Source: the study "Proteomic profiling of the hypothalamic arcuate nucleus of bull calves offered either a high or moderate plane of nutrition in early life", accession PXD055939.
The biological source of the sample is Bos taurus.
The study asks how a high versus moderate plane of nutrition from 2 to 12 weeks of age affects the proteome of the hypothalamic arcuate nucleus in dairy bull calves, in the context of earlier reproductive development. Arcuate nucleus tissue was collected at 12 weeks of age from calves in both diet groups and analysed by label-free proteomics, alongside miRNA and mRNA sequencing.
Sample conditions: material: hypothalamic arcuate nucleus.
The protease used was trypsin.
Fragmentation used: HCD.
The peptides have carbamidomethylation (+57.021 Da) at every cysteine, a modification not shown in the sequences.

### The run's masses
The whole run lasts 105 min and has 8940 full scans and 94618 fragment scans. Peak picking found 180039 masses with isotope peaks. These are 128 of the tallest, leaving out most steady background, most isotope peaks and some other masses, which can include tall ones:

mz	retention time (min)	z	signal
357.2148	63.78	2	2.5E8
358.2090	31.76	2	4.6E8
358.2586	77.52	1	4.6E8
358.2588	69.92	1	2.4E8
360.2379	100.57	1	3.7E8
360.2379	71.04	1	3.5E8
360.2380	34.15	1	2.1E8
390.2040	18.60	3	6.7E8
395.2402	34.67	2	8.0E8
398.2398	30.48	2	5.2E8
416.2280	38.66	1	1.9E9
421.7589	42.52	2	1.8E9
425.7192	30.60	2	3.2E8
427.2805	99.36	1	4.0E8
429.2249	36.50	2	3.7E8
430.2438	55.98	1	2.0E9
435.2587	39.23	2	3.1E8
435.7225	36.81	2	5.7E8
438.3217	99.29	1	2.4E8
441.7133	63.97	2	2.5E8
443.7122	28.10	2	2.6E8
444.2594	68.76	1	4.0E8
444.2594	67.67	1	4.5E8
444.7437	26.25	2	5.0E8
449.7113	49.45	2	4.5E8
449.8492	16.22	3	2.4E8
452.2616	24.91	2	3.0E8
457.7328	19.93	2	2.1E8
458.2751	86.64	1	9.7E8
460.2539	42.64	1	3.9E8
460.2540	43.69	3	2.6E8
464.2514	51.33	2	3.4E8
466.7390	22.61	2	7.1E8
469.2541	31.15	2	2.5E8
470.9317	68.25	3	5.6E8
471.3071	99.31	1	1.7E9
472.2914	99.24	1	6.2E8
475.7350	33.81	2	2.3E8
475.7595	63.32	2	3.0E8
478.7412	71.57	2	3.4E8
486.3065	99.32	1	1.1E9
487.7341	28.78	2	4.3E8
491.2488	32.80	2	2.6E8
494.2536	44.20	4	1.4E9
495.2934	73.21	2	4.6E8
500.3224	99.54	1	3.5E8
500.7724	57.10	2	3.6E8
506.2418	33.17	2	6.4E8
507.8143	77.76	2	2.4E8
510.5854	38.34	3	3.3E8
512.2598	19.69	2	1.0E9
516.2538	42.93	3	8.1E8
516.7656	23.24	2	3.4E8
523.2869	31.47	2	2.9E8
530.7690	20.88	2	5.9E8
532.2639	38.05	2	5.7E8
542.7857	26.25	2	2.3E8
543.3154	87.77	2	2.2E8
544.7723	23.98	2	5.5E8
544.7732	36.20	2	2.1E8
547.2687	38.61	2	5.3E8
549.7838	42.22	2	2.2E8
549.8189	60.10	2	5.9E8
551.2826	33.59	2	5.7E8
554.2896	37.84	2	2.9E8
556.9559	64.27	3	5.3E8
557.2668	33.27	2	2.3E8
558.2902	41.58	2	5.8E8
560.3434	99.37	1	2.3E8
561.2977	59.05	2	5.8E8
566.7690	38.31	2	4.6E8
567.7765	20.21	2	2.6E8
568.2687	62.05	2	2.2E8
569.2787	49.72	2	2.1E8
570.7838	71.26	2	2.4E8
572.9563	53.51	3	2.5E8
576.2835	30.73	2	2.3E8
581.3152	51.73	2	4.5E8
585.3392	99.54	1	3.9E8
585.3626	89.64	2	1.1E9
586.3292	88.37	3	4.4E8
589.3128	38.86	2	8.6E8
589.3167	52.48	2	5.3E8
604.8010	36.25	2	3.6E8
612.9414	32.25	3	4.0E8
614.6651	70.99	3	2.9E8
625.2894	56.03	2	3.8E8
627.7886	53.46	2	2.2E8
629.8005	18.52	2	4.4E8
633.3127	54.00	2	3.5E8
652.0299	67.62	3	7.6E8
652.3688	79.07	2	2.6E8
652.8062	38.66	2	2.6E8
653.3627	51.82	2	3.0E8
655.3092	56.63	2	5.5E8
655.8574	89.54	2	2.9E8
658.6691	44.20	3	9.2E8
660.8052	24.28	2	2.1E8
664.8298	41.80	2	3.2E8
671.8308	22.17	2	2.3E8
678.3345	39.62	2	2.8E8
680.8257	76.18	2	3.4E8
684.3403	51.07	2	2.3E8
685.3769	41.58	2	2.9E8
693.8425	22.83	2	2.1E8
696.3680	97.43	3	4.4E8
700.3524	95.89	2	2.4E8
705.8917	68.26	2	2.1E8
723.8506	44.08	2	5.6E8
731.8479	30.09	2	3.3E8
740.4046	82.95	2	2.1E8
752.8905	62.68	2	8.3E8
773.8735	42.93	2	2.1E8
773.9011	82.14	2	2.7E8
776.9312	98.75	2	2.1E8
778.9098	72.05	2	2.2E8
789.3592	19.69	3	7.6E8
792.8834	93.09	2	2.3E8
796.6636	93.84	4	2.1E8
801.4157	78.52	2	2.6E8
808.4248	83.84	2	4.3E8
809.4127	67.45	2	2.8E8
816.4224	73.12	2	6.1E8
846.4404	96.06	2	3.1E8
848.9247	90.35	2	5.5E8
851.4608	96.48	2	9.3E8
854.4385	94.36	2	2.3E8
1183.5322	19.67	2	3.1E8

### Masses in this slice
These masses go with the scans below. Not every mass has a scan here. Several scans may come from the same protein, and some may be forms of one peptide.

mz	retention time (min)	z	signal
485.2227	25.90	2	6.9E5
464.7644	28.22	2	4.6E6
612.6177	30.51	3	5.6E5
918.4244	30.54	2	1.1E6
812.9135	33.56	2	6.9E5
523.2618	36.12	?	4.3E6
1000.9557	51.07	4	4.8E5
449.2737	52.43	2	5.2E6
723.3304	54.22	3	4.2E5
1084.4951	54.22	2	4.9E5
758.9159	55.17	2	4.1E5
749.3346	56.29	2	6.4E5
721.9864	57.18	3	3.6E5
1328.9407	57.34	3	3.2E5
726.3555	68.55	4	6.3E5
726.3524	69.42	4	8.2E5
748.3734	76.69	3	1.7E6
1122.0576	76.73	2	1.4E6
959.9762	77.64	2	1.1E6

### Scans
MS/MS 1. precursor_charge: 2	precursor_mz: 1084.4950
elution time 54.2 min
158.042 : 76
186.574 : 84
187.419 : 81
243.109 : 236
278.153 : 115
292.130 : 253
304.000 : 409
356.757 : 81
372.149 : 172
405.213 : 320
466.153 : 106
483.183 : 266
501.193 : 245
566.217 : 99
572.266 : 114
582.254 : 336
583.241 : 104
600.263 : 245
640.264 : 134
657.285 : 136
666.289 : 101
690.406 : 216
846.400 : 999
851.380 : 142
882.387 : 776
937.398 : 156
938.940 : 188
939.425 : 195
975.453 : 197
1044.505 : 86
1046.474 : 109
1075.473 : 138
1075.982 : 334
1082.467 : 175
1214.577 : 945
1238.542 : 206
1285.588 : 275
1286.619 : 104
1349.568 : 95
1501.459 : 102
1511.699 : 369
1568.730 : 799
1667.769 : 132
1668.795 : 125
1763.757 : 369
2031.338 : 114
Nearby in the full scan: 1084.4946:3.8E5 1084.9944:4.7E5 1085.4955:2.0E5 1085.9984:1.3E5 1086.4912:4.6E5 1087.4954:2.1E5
Fragment matches: 278.153 (y2); 846.400 (y7); 975.453 (y8); 1046.474 (y9); 1214.577 (y11); 1285.588 (y12); 1511.699 (y14); 1568.730 (y15); 1667.769 (y16); 501.193 (b4); 600.263 (b5); 657.285 (b6); 483.183 (b4-H2O); 582.254 (b5-H2O); 583.241 (b5-NH3); 640.264 (b6-NH3); 937.398 (b9-NH3); 572.266 (a5); 1075.473 (precursor-H2O++); 1075.982 (precursor-NH3++); 243.109 (internal NQ); 372.149 (internal ENQ)
Putative IDs: {"EENQVGPEAPAAEPQDLDMK": "90%"}
Protein: Paralemmin-1 (PALM, F1N3Q4)

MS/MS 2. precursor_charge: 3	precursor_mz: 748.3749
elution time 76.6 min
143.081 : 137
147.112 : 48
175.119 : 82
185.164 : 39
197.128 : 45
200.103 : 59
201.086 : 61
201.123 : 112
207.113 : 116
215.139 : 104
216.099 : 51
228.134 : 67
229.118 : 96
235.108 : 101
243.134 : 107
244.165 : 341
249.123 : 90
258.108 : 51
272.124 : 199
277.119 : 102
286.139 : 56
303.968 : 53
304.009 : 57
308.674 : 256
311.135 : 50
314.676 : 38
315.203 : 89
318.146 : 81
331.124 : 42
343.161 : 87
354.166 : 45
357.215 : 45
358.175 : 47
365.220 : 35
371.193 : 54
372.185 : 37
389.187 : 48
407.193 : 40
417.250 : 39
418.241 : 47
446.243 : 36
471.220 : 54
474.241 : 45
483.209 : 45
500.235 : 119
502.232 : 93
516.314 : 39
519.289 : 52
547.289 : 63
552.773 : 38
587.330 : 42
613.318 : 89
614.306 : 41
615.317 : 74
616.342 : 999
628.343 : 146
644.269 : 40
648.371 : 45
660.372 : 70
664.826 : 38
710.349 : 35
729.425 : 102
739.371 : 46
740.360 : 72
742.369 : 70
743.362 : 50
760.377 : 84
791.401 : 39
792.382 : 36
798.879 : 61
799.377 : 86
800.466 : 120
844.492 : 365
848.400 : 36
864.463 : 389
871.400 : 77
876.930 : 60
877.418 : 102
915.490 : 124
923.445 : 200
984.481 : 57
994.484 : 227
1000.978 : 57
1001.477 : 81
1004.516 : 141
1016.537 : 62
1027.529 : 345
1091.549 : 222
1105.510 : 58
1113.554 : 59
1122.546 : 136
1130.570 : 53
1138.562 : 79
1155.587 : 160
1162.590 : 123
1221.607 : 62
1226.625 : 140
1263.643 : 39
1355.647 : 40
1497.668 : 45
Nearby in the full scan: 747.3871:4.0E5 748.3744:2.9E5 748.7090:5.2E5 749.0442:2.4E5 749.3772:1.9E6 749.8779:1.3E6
Fragment matches: 175.119 (y1); 418.241 (y4); 519.289 (y5); 616.342 (y6); 308.674 (y6++); 729.425 (y7); 365.220 (y7++); 800.466 (y8); 915.490 (y9); 1016.537 (y10); 1130.570 (y11); 243.134 (b2); 371.193 (b3); 500.235 (b4); 613.318 (b5); 742.369 (b6); 871.400 (b7); 984.481 (b8); 1113.554 (y11-NH3); 354.166 (b3-NH3); 483.209 (b4-NH3); 1497.668 (b13-NH3); 215.139 (a2); 331.124 (internal NTD)
Putative IDs: {"LEQEIEELENTDALPTATAR": "99%"}
Protein: Paralemmin-1 (PALM, F1N3Q4)
Probably mixed in: SFTASCPVSAFVPK (2+), giving 147.112 (y1); 235.108 (b2); 244.165 (y2); 407.193 (b4); 648.371 (y6); 844.492 (y8); 1091.549 (y10); 1162.590 (y11); 1263.643 (y12)

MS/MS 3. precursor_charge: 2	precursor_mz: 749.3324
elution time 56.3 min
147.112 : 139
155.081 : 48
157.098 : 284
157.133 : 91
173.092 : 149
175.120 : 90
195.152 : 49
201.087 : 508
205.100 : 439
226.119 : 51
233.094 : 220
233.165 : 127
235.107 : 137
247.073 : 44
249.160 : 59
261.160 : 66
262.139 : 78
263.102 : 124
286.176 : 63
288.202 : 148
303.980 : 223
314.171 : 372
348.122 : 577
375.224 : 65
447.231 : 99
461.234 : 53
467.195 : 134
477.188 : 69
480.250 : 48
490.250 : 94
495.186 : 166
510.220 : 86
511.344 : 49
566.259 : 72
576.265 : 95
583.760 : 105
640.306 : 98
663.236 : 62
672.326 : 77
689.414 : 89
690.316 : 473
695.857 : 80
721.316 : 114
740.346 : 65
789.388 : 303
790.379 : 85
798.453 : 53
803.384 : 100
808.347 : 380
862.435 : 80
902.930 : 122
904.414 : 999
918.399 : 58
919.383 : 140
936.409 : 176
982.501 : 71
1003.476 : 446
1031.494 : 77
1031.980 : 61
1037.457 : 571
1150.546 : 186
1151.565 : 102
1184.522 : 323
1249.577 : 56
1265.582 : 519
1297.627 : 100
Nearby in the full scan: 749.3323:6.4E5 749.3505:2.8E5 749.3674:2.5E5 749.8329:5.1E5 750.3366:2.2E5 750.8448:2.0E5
Fragment matches: 175.120 (y1); 447.231 (y4); 576.265 (y5); 690.316 (y6); 789.388 (y7); 904.414 (y8); 1003.476 (y9); 1150.546 (y10); 1265.582 (y11); 233.094 (b2); 348.122 (b3); 495.186 (b4); 808.347 (b7); 477.188 (b4-H2O); 205.100 (a2); 467.195 (a4); 235.107 (internal DF-CO); 247.073 (internal MD); 263.102 (internal DF)
Putative IDs: {"TMDFVDVNESNAR": "99%"}
Protein: Glutamine amidotransferase-like class 1 domain-containing protein 1 (GATD1, Q29RZ1)
Probably mixed in: AELFTQSCADLDK (2+), giving 147.112 (y1); 201.087 (b2); 262.139 (y2); 314.171 (b3); 375.224 (y3); 490.250 (y4); 721.316 (y6); 936.409 (y8); 1037.457 (y9); 1184.522 (y10)

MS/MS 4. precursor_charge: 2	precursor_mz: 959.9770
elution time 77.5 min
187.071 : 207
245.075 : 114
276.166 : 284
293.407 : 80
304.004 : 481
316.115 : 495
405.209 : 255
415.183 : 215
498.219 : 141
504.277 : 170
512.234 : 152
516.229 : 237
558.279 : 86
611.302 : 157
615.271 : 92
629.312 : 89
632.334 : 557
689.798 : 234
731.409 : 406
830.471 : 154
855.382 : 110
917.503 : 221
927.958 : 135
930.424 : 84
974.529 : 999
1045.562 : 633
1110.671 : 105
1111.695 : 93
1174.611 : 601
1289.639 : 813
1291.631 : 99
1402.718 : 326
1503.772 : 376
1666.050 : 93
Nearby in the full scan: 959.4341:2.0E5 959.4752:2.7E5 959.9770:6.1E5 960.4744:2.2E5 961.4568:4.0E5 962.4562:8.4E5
Fragment matches: 276.166 (y2); 405.209 (y3); 504.277 (y4); 632.334 (y6); 731.409 (y7); 830.471 (y8); 917.503 (y9); 974.529 (y10); 1045.562 (y11); 1174.611 (y12); 1289.639 (y13); 1402.718 (y14); 1503.772 (y15); 187.071 (b2); 316.115 (b3); 415.183 (b4); 516.229 (b5); 629.312 (b6); 498.219 (b5-H2O); 611.302 (b6-H2O); 855.382 (b8-H2O); 245.075 (internal DE)
Putative IDs: {"ADEVTLN(deam)EAGSVVGAVETR via the M+1 peak": "90%"}
Protein: Paralemmin-1 (PALM, F1N3Q4)

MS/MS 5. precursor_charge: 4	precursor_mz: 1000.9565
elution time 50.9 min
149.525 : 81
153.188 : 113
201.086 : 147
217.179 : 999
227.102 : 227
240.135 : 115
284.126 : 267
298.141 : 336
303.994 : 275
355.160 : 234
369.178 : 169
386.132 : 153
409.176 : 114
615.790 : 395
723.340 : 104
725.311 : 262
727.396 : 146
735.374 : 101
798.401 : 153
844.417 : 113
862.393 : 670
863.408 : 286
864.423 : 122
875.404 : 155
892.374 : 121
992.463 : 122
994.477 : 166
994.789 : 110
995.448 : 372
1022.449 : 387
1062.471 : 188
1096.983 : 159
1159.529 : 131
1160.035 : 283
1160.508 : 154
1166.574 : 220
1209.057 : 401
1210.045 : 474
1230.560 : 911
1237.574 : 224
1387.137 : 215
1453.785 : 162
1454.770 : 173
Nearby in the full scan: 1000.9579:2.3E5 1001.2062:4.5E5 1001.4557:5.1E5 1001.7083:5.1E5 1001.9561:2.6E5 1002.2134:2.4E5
Fragment matches: 409.176 (y3); 862.393 (y7); 1062.471 (y9); 1230.560 (y11); 615.790 (y11++); 227.102 (b2); 298.141 (b3); 1022.449 (b11); 1159.529 (b23++); 1209.057 (b24++); 1237.574 (b25++); 798.401 (y7-CH4SO); 1166.574 (y11-CH4SO); 875.404 (b10-H2O); 240.135 (internal APA); 284.126 (internal GPE); 355.160 (internal EPQ); 369.178 (internal AAEP); 1160.035 (b23++ M+1)
Putative IDs: {"EPAPPN(deam)GSAAEPPATEGSREENQVGPEAPAAEPQDLDM(ox)K": "75%", "another sequence or form": "25%"}
Protein: Paralemmin-1 (PALM, F1N3Q4), if the peptide is right

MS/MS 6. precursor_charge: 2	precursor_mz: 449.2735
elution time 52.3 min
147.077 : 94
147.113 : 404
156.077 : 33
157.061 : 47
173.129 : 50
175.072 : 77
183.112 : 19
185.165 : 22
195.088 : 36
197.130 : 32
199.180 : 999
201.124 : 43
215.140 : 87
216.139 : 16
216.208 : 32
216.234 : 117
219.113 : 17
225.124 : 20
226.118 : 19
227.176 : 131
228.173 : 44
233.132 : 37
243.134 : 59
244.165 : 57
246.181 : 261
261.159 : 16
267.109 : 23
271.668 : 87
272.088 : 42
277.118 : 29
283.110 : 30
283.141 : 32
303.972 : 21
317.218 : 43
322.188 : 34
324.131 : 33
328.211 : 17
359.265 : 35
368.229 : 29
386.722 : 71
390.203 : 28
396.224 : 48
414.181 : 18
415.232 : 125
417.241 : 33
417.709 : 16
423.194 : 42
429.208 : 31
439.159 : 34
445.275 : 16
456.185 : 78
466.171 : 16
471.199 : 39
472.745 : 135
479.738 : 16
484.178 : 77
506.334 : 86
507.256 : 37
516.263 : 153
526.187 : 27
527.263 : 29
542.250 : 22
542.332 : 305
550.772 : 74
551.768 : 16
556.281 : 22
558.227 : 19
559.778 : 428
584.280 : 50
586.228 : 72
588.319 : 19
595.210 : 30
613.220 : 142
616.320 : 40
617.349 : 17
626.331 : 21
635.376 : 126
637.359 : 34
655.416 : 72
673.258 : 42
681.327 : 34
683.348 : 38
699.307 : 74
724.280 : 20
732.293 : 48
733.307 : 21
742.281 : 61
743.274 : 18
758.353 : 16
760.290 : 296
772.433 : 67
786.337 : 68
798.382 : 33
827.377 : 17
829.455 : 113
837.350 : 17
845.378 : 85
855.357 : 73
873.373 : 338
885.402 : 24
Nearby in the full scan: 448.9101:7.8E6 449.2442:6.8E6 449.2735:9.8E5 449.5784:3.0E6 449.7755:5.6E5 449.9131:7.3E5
Fragment matches: 147.113 (y1); 317.218 (y3); 445.275 (y4); 542.332 (y5); 271.668 (y5++); 655.416 (y6); 328.211 (y6++); 243.134 (b2); 225.124 (b2-H2O); 215.140 (a2)
Putative IDs: {"ELLPQGIK": "65%", "another sequence or form": "35%"}
Protein: Paralemmin-1 (PALM, F1N3Q4), if the peptide is right
Probably mixed in: LISSDGHEFIVK (3+), giving 227.176 (b2); 246.181 (y2); 359.265 (y3); 506.334 (y4); 516.263 (b5); 635.376 (y5); 772.433 (y6); 829.455 (y7)

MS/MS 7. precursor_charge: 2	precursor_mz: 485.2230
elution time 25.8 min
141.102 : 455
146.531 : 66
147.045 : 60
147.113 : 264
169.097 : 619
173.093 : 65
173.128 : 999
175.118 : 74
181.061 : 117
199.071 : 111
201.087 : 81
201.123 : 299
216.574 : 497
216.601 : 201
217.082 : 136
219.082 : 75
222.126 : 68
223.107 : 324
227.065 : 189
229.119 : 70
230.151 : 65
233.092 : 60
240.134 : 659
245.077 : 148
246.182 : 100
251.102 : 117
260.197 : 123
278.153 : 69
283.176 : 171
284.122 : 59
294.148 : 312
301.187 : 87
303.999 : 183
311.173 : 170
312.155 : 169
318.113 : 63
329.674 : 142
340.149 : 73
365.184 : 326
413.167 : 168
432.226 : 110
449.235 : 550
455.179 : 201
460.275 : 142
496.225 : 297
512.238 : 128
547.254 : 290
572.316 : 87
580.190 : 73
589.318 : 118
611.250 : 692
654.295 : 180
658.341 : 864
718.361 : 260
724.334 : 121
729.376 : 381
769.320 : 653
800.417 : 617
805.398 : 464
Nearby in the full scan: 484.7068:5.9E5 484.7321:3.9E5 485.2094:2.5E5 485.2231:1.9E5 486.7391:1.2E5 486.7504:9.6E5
Fragment matches: 147.113 (y1); 278.153 (y2); 654.295 (y6); 769.320 (y7); 201.123 (b2); 173.128 (a2)
Putative IDs: {"TVDGSTMMK": "95%"}
Protein: Paralemmin-1 (PALM, F1N3Q4)
Probably mixed in: EDIDMAM(ox)K (2+), giving 245.077 (b2); 294.148 (y2); 365.184 (y3); 496.225 (y4); 611.250 (y5); 724.334 (y6)

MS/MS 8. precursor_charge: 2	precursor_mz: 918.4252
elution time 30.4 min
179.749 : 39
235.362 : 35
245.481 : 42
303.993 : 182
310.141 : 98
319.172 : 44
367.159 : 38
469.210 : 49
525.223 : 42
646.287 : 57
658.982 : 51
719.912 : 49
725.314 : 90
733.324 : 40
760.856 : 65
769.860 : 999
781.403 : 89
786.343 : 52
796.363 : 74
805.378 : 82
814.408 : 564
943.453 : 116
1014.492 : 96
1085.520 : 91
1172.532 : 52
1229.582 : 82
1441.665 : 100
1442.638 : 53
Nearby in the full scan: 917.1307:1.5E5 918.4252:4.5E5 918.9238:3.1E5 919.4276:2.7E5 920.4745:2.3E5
Fragment matches: 319.172 (y3); 814.408 (y8); 943.453 (y9); 1014.492 (y10); 1085.520 (y11); 1229.582 (y13); 1441.665 (y15); 769.860 (y16++); 805.378 (y17++); 760.856 (y16-H2O++); 796.363 (y17-H2O++); 646.287 (b7-H2O); 733.324 (b8-H2O); 310.141 (internal PPN(deam))
Putative IDs: {"EPAPPN(deam)GSAAEPPATEGSR": "95%"}
Protein: Paralemmin-1 (PALM, F1N3Q4)

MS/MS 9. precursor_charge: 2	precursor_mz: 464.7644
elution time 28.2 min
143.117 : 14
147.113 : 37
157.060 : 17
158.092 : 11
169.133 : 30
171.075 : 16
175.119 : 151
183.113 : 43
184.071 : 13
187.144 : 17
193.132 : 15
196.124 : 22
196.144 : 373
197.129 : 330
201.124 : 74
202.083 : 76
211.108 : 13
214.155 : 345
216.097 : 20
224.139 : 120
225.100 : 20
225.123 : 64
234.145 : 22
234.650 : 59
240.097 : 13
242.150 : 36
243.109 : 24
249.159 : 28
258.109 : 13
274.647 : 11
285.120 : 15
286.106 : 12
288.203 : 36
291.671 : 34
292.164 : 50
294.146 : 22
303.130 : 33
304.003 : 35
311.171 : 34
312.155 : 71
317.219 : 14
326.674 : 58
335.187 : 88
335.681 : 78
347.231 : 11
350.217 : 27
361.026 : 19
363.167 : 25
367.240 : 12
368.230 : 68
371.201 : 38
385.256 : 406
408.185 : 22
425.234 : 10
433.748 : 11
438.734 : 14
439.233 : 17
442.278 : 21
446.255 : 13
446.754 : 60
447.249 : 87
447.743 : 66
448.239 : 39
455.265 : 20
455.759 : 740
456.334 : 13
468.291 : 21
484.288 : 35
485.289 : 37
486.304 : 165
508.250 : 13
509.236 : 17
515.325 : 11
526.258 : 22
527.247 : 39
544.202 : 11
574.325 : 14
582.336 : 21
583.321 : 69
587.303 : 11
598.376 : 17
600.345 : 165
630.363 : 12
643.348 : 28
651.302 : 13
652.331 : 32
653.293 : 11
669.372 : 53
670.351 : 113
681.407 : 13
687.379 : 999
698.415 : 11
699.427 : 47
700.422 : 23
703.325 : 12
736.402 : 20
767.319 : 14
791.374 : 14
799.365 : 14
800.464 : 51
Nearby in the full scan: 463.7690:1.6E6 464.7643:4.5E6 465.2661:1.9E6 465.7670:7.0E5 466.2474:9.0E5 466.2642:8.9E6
Fragment matches: 175.119 (y1); 288.203 (y2); 385.256 (y3); 486.304 (y4); 600.345 (y5); 687.379 (y6); 800.464 (y7); 242.150 (b2); 158.092 (y1-NH3); 368.230 (y3-NH3); 468.291 (y4-H2O); 234.650 (y4-H2O++); 582.336 (y5-H2O); 583.321 (y5-NH3); 291.671 (y5-H2O++); 292.164 (y5-NH3++); 669.372 (y6-H2O); 670.351 (y6-NH3); 335.187 (y6-H2O++); 335.681 (y6-NH3++); 224.139 (b2-H2O); 225.123 (b2-NH3); 311.171 (b3-H2O); 312.155 (b3-NH3); 526.258 (b5-H2O); 527.247 (b5-NH3); 736.402 (b7-H2O); 214.155 (a2); 455.759 (precursor-H2O++); 183.113 (internal IS-H2O); 184.071 (internal SN-H2O); 201.124 (internal IS); 202.083 (internal SN); 216.097 (internal NT); 285.120 (internal SNT-H2O); 303.130 (internal SNT)
Putative IDs: {"QISNTPLR": "99%"}
Protein: Paralemmin-1 (PALM, F1N3Q4)

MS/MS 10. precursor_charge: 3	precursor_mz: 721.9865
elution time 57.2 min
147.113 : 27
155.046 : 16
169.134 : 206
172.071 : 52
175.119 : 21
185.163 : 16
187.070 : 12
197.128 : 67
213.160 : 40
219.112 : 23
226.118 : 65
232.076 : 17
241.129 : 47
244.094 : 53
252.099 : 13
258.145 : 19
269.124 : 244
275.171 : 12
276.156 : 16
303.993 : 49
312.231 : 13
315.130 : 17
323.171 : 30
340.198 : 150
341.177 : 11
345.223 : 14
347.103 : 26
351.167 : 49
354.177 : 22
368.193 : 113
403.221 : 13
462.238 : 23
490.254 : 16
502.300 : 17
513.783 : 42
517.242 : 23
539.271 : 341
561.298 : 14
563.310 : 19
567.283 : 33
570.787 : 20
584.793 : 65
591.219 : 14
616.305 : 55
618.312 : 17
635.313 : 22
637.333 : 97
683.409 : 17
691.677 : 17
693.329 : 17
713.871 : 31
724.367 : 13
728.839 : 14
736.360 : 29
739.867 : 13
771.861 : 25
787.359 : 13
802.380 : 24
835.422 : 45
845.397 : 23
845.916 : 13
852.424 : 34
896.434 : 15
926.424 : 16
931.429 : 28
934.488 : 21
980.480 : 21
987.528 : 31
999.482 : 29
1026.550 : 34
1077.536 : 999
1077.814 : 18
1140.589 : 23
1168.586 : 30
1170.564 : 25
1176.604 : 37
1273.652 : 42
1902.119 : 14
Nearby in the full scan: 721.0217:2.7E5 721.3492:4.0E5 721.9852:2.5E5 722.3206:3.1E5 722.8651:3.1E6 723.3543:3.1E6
Fragment matches: 175.119 (y1); 502.300 (y4); 1168.586 (y10); 584.793 (y10++); 771.861 (y14++); 845.397 (y15++); 187.070 (b2); 244.094 (b3); 315.130 (b4); 739.867 (y14-CH4SO++)
Putative IDs: {"DAGACFSASEPDAM(ox)HVVLDR": "90%"}
Protein: Glutamine amidotransferase-like class 1 domain-containing protein 1 (GATD1, Q29RZ1)
Probably mixed in: GNPVPQQYVWEK (2+), giving 147.113 (y1); 172.071 (b2); 269.124 (b3); 276.156 (y2); 368.193 (b4); 462.238 (y3); 724.367 (y5); 852.424 (y6); 980.480 (y7); 1077.536 (y8); 1176.604 (y9); 1273.652 (y10)

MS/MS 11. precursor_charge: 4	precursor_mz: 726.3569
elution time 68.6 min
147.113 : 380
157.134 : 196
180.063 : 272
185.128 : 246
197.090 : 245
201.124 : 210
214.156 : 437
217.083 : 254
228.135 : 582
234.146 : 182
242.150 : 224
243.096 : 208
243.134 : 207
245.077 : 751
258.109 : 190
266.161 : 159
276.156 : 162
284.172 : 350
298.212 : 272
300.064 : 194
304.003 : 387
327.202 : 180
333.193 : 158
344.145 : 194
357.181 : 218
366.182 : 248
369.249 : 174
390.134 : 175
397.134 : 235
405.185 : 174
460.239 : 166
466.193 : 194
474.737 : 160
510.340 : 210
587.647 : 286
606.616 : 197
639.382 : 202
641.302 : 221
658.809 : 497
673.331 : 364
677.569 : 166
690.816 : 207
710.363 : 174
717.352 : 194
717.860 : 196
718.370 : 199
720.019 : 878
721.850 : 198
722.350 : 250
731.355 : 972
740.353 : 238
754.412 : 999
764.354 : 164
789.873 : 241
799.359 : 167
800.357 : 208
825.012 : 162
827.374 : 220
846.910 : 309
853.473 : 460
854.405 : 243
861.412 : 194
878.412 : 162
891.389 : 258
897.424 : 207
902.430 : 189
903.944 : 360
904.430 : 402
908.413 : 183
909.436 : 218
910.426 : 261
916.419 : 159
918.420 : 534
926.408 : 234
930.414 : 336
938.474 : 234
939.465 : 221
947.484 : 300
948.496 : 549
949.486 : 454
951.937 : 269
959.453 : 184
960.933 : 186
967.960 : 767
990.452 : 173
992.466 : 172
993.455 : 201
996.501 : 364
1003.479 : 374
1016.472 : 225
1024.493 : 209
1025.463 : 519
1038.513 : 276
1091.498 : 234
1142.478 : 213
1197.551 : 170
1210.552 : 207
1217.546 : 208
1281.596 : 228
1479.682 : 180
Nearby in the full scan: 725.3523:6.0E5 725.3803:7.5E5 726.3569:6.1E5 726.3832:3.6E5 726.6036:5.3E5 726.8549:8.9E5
Fragment matches: 147.113 (y1); 284.172 (y2); 510.340 (y4); 639.382 (y5); 754.412 (y6); 853.473 (y7); 587.647 (y16+++); 938.474 (y17++); 1038.513 (y19++); 827.374 (b8); 1142.478 (b11); 960.933 (b19++); 1025.463 (b20++); 266.161 (y2-H2O); 718.370 (y13-H2O++); 405.185 (b8-H2O++); 908.413 (b18-H2O++); 951.937 (b19-H2O++); 1016.472 (b20-H2O++); 721.850 (precursor-H2O++++); 344.145 (internal EVD)
Putative IDs: {"VVHAM(ox)DGTAEN(deam)GIHPLSSSEVDELIHK": "85%", "another sequence or form": "15%"}
Protein: Paralemmin-1 (PALM, F1N3Q4)

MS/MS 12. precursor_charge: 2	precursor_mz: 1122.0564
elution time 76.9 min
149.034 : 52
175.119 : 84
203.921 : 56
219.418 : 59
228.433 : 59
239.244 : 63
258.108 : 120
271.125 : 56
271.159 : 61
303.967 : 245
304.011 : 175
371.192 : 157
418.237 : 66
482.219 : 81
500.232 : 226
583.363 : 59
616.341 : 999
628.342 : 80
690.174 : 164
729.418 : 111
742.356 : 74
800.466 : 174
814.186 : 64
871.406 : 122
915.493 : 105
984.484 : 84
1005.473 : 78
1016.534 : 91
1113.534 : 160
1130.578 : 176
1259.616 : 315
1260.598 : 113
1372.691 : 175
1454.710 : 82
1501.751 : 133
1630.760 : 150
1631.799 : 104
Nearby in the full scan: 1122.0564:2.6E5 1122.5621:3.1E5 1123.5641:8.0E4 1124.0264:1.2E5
Same neutral mass as scan 2, in a different charge state and at about the same time. The peaks in common include that scan's y1, y4, y6, y7, y8, y9, y10 and y11.
Fragment matches: 175.119 (y1); 418.237 (y4); 616.341 (y6); 729.418 (y7); 800.466 (y8); 915.493 (y9); 1016.534 (y10); 1130.578 (y11); 1259.616 (y12); 1372.691 (y13); 1501.751 (y14); 1630.760 (y15); 371.192 (b3); 500.232 (b4); 742.356 (b6); 871.406 (b7); 984.484 (b8); 1113.534 (b9); 482.219 (b4-H2O); 258.108 (internal EQ)
Putative IDs: {"LEQEIEELENTDALPTATAR": "99%"}
Protein: Paralemmin-1 (PALM, F1N3Q4)

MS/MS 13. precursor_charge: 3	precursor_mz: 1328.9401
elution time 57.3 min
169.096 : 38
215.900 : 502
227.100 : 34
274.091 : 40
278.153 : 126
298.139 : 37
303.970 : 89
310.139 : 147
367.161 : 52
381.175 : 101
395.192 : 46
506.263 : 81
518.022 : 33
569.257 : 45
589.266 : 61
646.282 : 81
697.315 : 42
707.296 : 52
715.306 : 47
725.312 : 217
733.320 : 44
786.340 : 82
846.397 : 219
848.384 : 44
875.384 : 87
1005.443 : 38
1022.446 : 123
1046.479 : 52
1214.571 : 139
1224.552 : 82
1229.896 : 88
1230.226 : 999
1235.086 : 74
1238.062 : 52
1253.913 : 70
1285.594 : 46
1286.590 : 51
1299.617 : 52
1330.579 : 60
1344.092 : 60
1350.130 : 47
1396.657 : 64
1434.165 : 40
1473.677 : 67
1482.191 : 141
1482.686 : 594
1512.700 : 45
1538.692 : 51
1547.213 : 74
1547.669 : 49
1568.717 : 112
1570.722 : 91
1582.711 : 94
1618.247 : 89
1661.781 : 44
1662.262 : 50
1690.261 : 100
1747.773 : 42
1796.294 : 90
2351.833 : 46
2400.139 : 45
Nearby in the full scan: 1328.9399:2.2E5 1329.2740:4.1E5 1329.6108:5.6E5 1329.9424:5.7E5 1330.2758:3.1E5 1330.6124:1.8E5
Against scan 1, the neutral mass is about 1816.82 Da heavier. Recurring here: scan 1's y2, y7, y9, y11, y12 and y15.
Fragment matches: 278.153 (y2); 506.263 (y4); 846.397 (y7); 1046.479 (y9); 1214.571 (y11); 1285.594 (y12); 1568.717 (y15); 1235.086 (y23++); 1350.130 (y25++); 1434.165 (y27++); 1482.686 (y28++); 1547.213 (y29++); 1582.711 (y30++); 1618.247 (y31++); 1661.781 (y32++); 1690.261 (y33++); 1229.896 (y36+++); 227.100 (b2); 298.139 (b3); 395.192 (b4); 1286.590 (b14); 1396.657 (y13-H2O); 1473.677 (y28-H2O++); 1538.692 (y29-NH3++); 589.266 (b6-NH3); 646.282 (b7-NH3); 733.320 (b8-NH3); 875.384 (b10-NH3); 169.096 (internal PA); 569.257 (internal PQDLD)
Putative IDs: {"EPAPPNGSAAEPPATEGSREEN(deam)QVGPEAPAAEPQDLDMK": "55%", "EPAPPNGSAAEPPATEGSREENQ(deam)VGPEAPAAEPQDLDMK": "20%", "another sequence or form": "25%"}
Positional isomers that this scan does not fully resolve.
Protein: Paralemmin-1 (PALM, F1N3Q4), if the peptide is right

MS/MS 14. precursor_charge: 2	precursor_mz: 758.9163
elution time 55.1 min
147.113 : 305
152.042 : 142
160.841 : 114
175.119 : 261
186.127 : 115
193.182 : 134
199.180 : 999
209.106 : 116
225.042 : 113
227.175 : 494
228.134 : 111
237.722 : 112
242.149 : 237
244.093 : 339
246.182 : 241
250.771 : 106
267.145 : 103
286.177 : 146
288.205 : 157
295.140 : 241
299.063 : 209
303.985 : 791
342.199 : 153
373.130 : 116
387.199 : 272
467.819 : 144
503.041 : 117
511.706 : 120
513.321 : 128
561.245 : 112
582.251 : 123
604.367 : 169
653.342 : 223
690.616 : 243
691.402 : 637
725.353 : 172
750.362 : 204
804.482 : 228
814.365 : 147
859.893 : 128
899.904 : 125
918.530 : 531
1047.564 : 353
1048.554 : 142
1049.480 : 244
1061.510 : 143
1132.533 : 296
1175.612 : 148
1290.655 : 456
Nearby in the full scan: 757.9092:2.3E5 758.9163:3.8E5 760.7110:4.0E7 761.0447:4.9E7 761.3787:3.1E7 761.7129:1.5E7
Fragment matches: 147.113 (y1); 246.182 (y2); 604.367 (y6); 691.402 (y7); 804.482 (y8); 918.530 (y9); 1047.564 (y10); 1175.612 (y11); 1290.655 (y12); 227.175 (b2); 342.199 (b3); 199.180 (a2); 228.134 (internal NL); 244.093 (internal DQ)
Putative IDs: {"ILDQENLSSTAVVK": "99%"}
Protein: Actin filament-associated protein 1-like 2 (AFAP1L2, Q17R10)

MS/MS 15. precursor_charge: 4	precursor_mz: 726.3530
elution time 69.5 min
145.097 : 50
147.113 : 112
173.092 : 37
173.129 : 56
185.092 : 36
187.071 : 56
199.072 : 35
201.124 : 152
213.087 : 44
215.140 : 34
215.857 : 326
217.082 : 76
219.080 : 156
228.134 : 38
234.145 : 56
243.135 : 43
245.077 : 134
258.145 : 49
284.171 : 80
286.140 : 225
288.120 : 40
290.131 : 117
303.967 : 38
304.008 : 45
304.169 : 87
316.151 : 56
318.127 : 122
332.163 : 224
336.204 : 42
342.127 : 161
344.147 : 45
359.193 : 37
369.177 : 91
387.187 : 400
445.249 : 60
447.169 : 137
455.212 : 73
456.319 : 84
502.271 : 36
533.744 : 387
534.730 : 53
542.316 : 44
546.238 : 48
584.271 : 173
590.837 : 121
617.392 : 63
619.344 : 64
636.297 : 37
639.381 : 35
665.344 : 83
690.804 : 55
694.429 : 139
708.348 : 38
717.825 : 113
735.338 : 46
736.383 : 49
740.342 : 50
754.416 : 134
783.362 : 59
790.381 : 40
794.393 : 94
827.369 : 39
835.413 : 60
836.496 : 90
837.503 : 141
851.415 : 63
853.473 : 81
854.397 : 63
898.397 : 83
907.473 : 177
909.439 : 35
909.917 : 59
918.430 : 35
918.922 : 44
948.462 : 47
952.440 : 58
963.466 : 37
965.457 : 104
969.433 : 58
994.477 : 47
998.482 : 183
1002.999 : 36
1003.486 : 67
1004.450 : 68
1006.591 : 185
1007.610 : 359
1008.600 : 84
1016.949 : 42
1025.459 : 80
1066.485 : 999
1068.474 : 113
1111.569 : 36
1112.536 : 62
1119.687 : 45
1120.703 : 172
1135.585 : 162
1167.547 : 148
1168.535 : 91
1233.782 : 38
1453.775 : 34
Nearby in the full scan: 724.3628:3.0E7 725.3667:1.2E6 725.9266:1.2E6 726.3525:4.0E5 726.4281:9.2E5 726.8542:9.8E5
Same precursor as scan 11. The peaks in common include scan 11's b8, b20++, y1, y2, y5, y6 and y7.
Fragment matches: 147.113 (y1); 284.171 (y2); 639.381 (y5); 754.416 (y6); 853.473 (y7); 1453.775 (y13); 1002.999 (y18++); 336.204 (b3); 827.369 (b8); 898.397 (b9); 1025.459 (b20++); 994.477 (y18-NH3++); 952.440 (b19-NH3++); 1016.949 (b20-NH3++); 1066.485 (b21-NH3++)
Putative IDs: {"VVHAM(ox)DGTAEN(deam)GIHPLSSSEVDELIHK": "70%", "another sequence or form": "30%"}
Protein: Paralemmin-1 (PALM, F1N3Q4), if the peptide is right

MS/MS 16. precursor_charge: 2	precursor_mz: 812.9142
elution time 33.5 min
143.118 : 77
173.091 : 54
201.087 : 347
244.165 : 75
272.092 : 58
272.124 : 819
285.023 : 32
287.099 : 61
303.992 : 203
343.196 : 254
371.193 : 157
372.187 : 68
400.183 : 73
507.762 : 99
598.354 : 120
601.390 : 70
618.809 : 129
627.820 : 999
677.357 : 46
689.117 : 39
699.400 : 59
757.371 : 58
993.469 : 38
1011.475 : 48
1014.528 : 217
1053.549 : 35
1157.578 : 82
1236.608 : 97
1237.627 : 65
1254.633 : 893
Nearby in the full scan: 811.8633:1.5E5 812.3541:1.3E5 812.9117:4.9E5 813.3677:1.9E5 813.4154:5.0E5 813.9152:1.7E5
Fragment matches: 244.165 (y2); 598.354 (y6); 699.400 (y7); 1157.578 (y11); 1254.633 (y12); 627.820 (y12++); 677.357 (y13++); 201.087 (b2); 272.124 (b3); 371.193 (b4); 1236.608 (y12-H2O); 618.809 (y12-H2O++); 173.091 (a2); 343.196 (a4)
Putative IDs: {"AEAVPN(deam)SQQTPVGTPK": "60%", "AEAVPNSQQ(deam)TPVGTPK": "15%", "AEAVPNSQ(deam)QTPVGTPK": "15%"}
Positional isomers that this scan does not fully resolve.
Protein: Paralemmin-1 (PALM, F1N3Q4)

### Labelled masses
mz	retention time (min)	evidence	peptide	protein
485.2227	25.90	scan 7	TVDGSTMMK	PALM
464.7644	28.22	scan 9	QISNTPLR	PALM
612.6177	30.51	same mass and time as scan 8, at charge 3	EPAPPN(deam)GSAAEPPATEGSR	PALM
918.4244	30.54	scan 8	EPAPPN(deam)GSAAEPPATEGSR	PALM
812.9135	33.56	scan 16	AEAVPN(deam)SQQTPVGTPK (site uncertain)	PALM
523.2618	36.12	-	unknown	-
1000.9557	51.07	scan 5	EPAPPN(deam)GSAAEPPATEGSREENQVGPEAPAAEPQDLDM(ox)K (uncertain)	PALM, if the peptide is right
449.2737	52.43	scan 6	ELLPQGIK (uncertain)	PALM, if the peptide is right
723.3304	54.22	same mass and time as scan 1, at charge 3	EENQVGPEAPAAEPQDLDMK	PALM
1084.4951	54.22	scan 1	EENQVGPEAPAAEPQDLDMK	PALM
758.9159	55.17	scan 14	ILDQENLSSTAVVK	AFAP1L2
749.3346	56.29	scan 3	TMDFVDVNESNAR	GATD1
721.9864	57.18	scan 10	DAGACFSASEPDAM(ox)HVVLDR	GATD1
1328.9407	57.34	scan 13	EPAPPNGSAAEPPATEGSREEN(deam)QVGPEAPAAEPQDLDMK (uncertain)	PALM, if the peptide is right
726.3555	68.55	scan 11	VVHAM(ox)DGTAEN(deam)GIHPLSSSEVDELIHK	PALM
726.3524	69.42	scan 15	VVHAM(ox)DGTAEN(deam)GIHPLSSSEVDELIHK (uncertain)	PALM, if the peptide is right
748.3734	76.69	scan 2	LEQEIEELENTDALPTATAR	PALM
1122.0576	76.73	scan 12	LEQEIEELENTDALPTATAR	PALM
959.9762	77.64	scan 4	ADEVTLN(deam)EAGSVVGAVETR via the M+1 peak	PALM

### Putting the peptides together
- Scans 1, 2, 4, 7, 8, 9, 11, 12 and 16: 8 peptides of Paralemmin-1 (PALM, F1N3Q4). These scans cover residues 91-110, 133-148, 151-167, 213-258 and 340-378 of its 388 residues. Scans 5, 6, 13 and 15 may belong here too.
- Scans 3 and 10: 2 peptides of Glutamine amidotransferase-like class 1 domain-containing protein 1 (GATD1, Q29RZ1). These scans cover residues 50-62 and 175-194 of its 220 residues.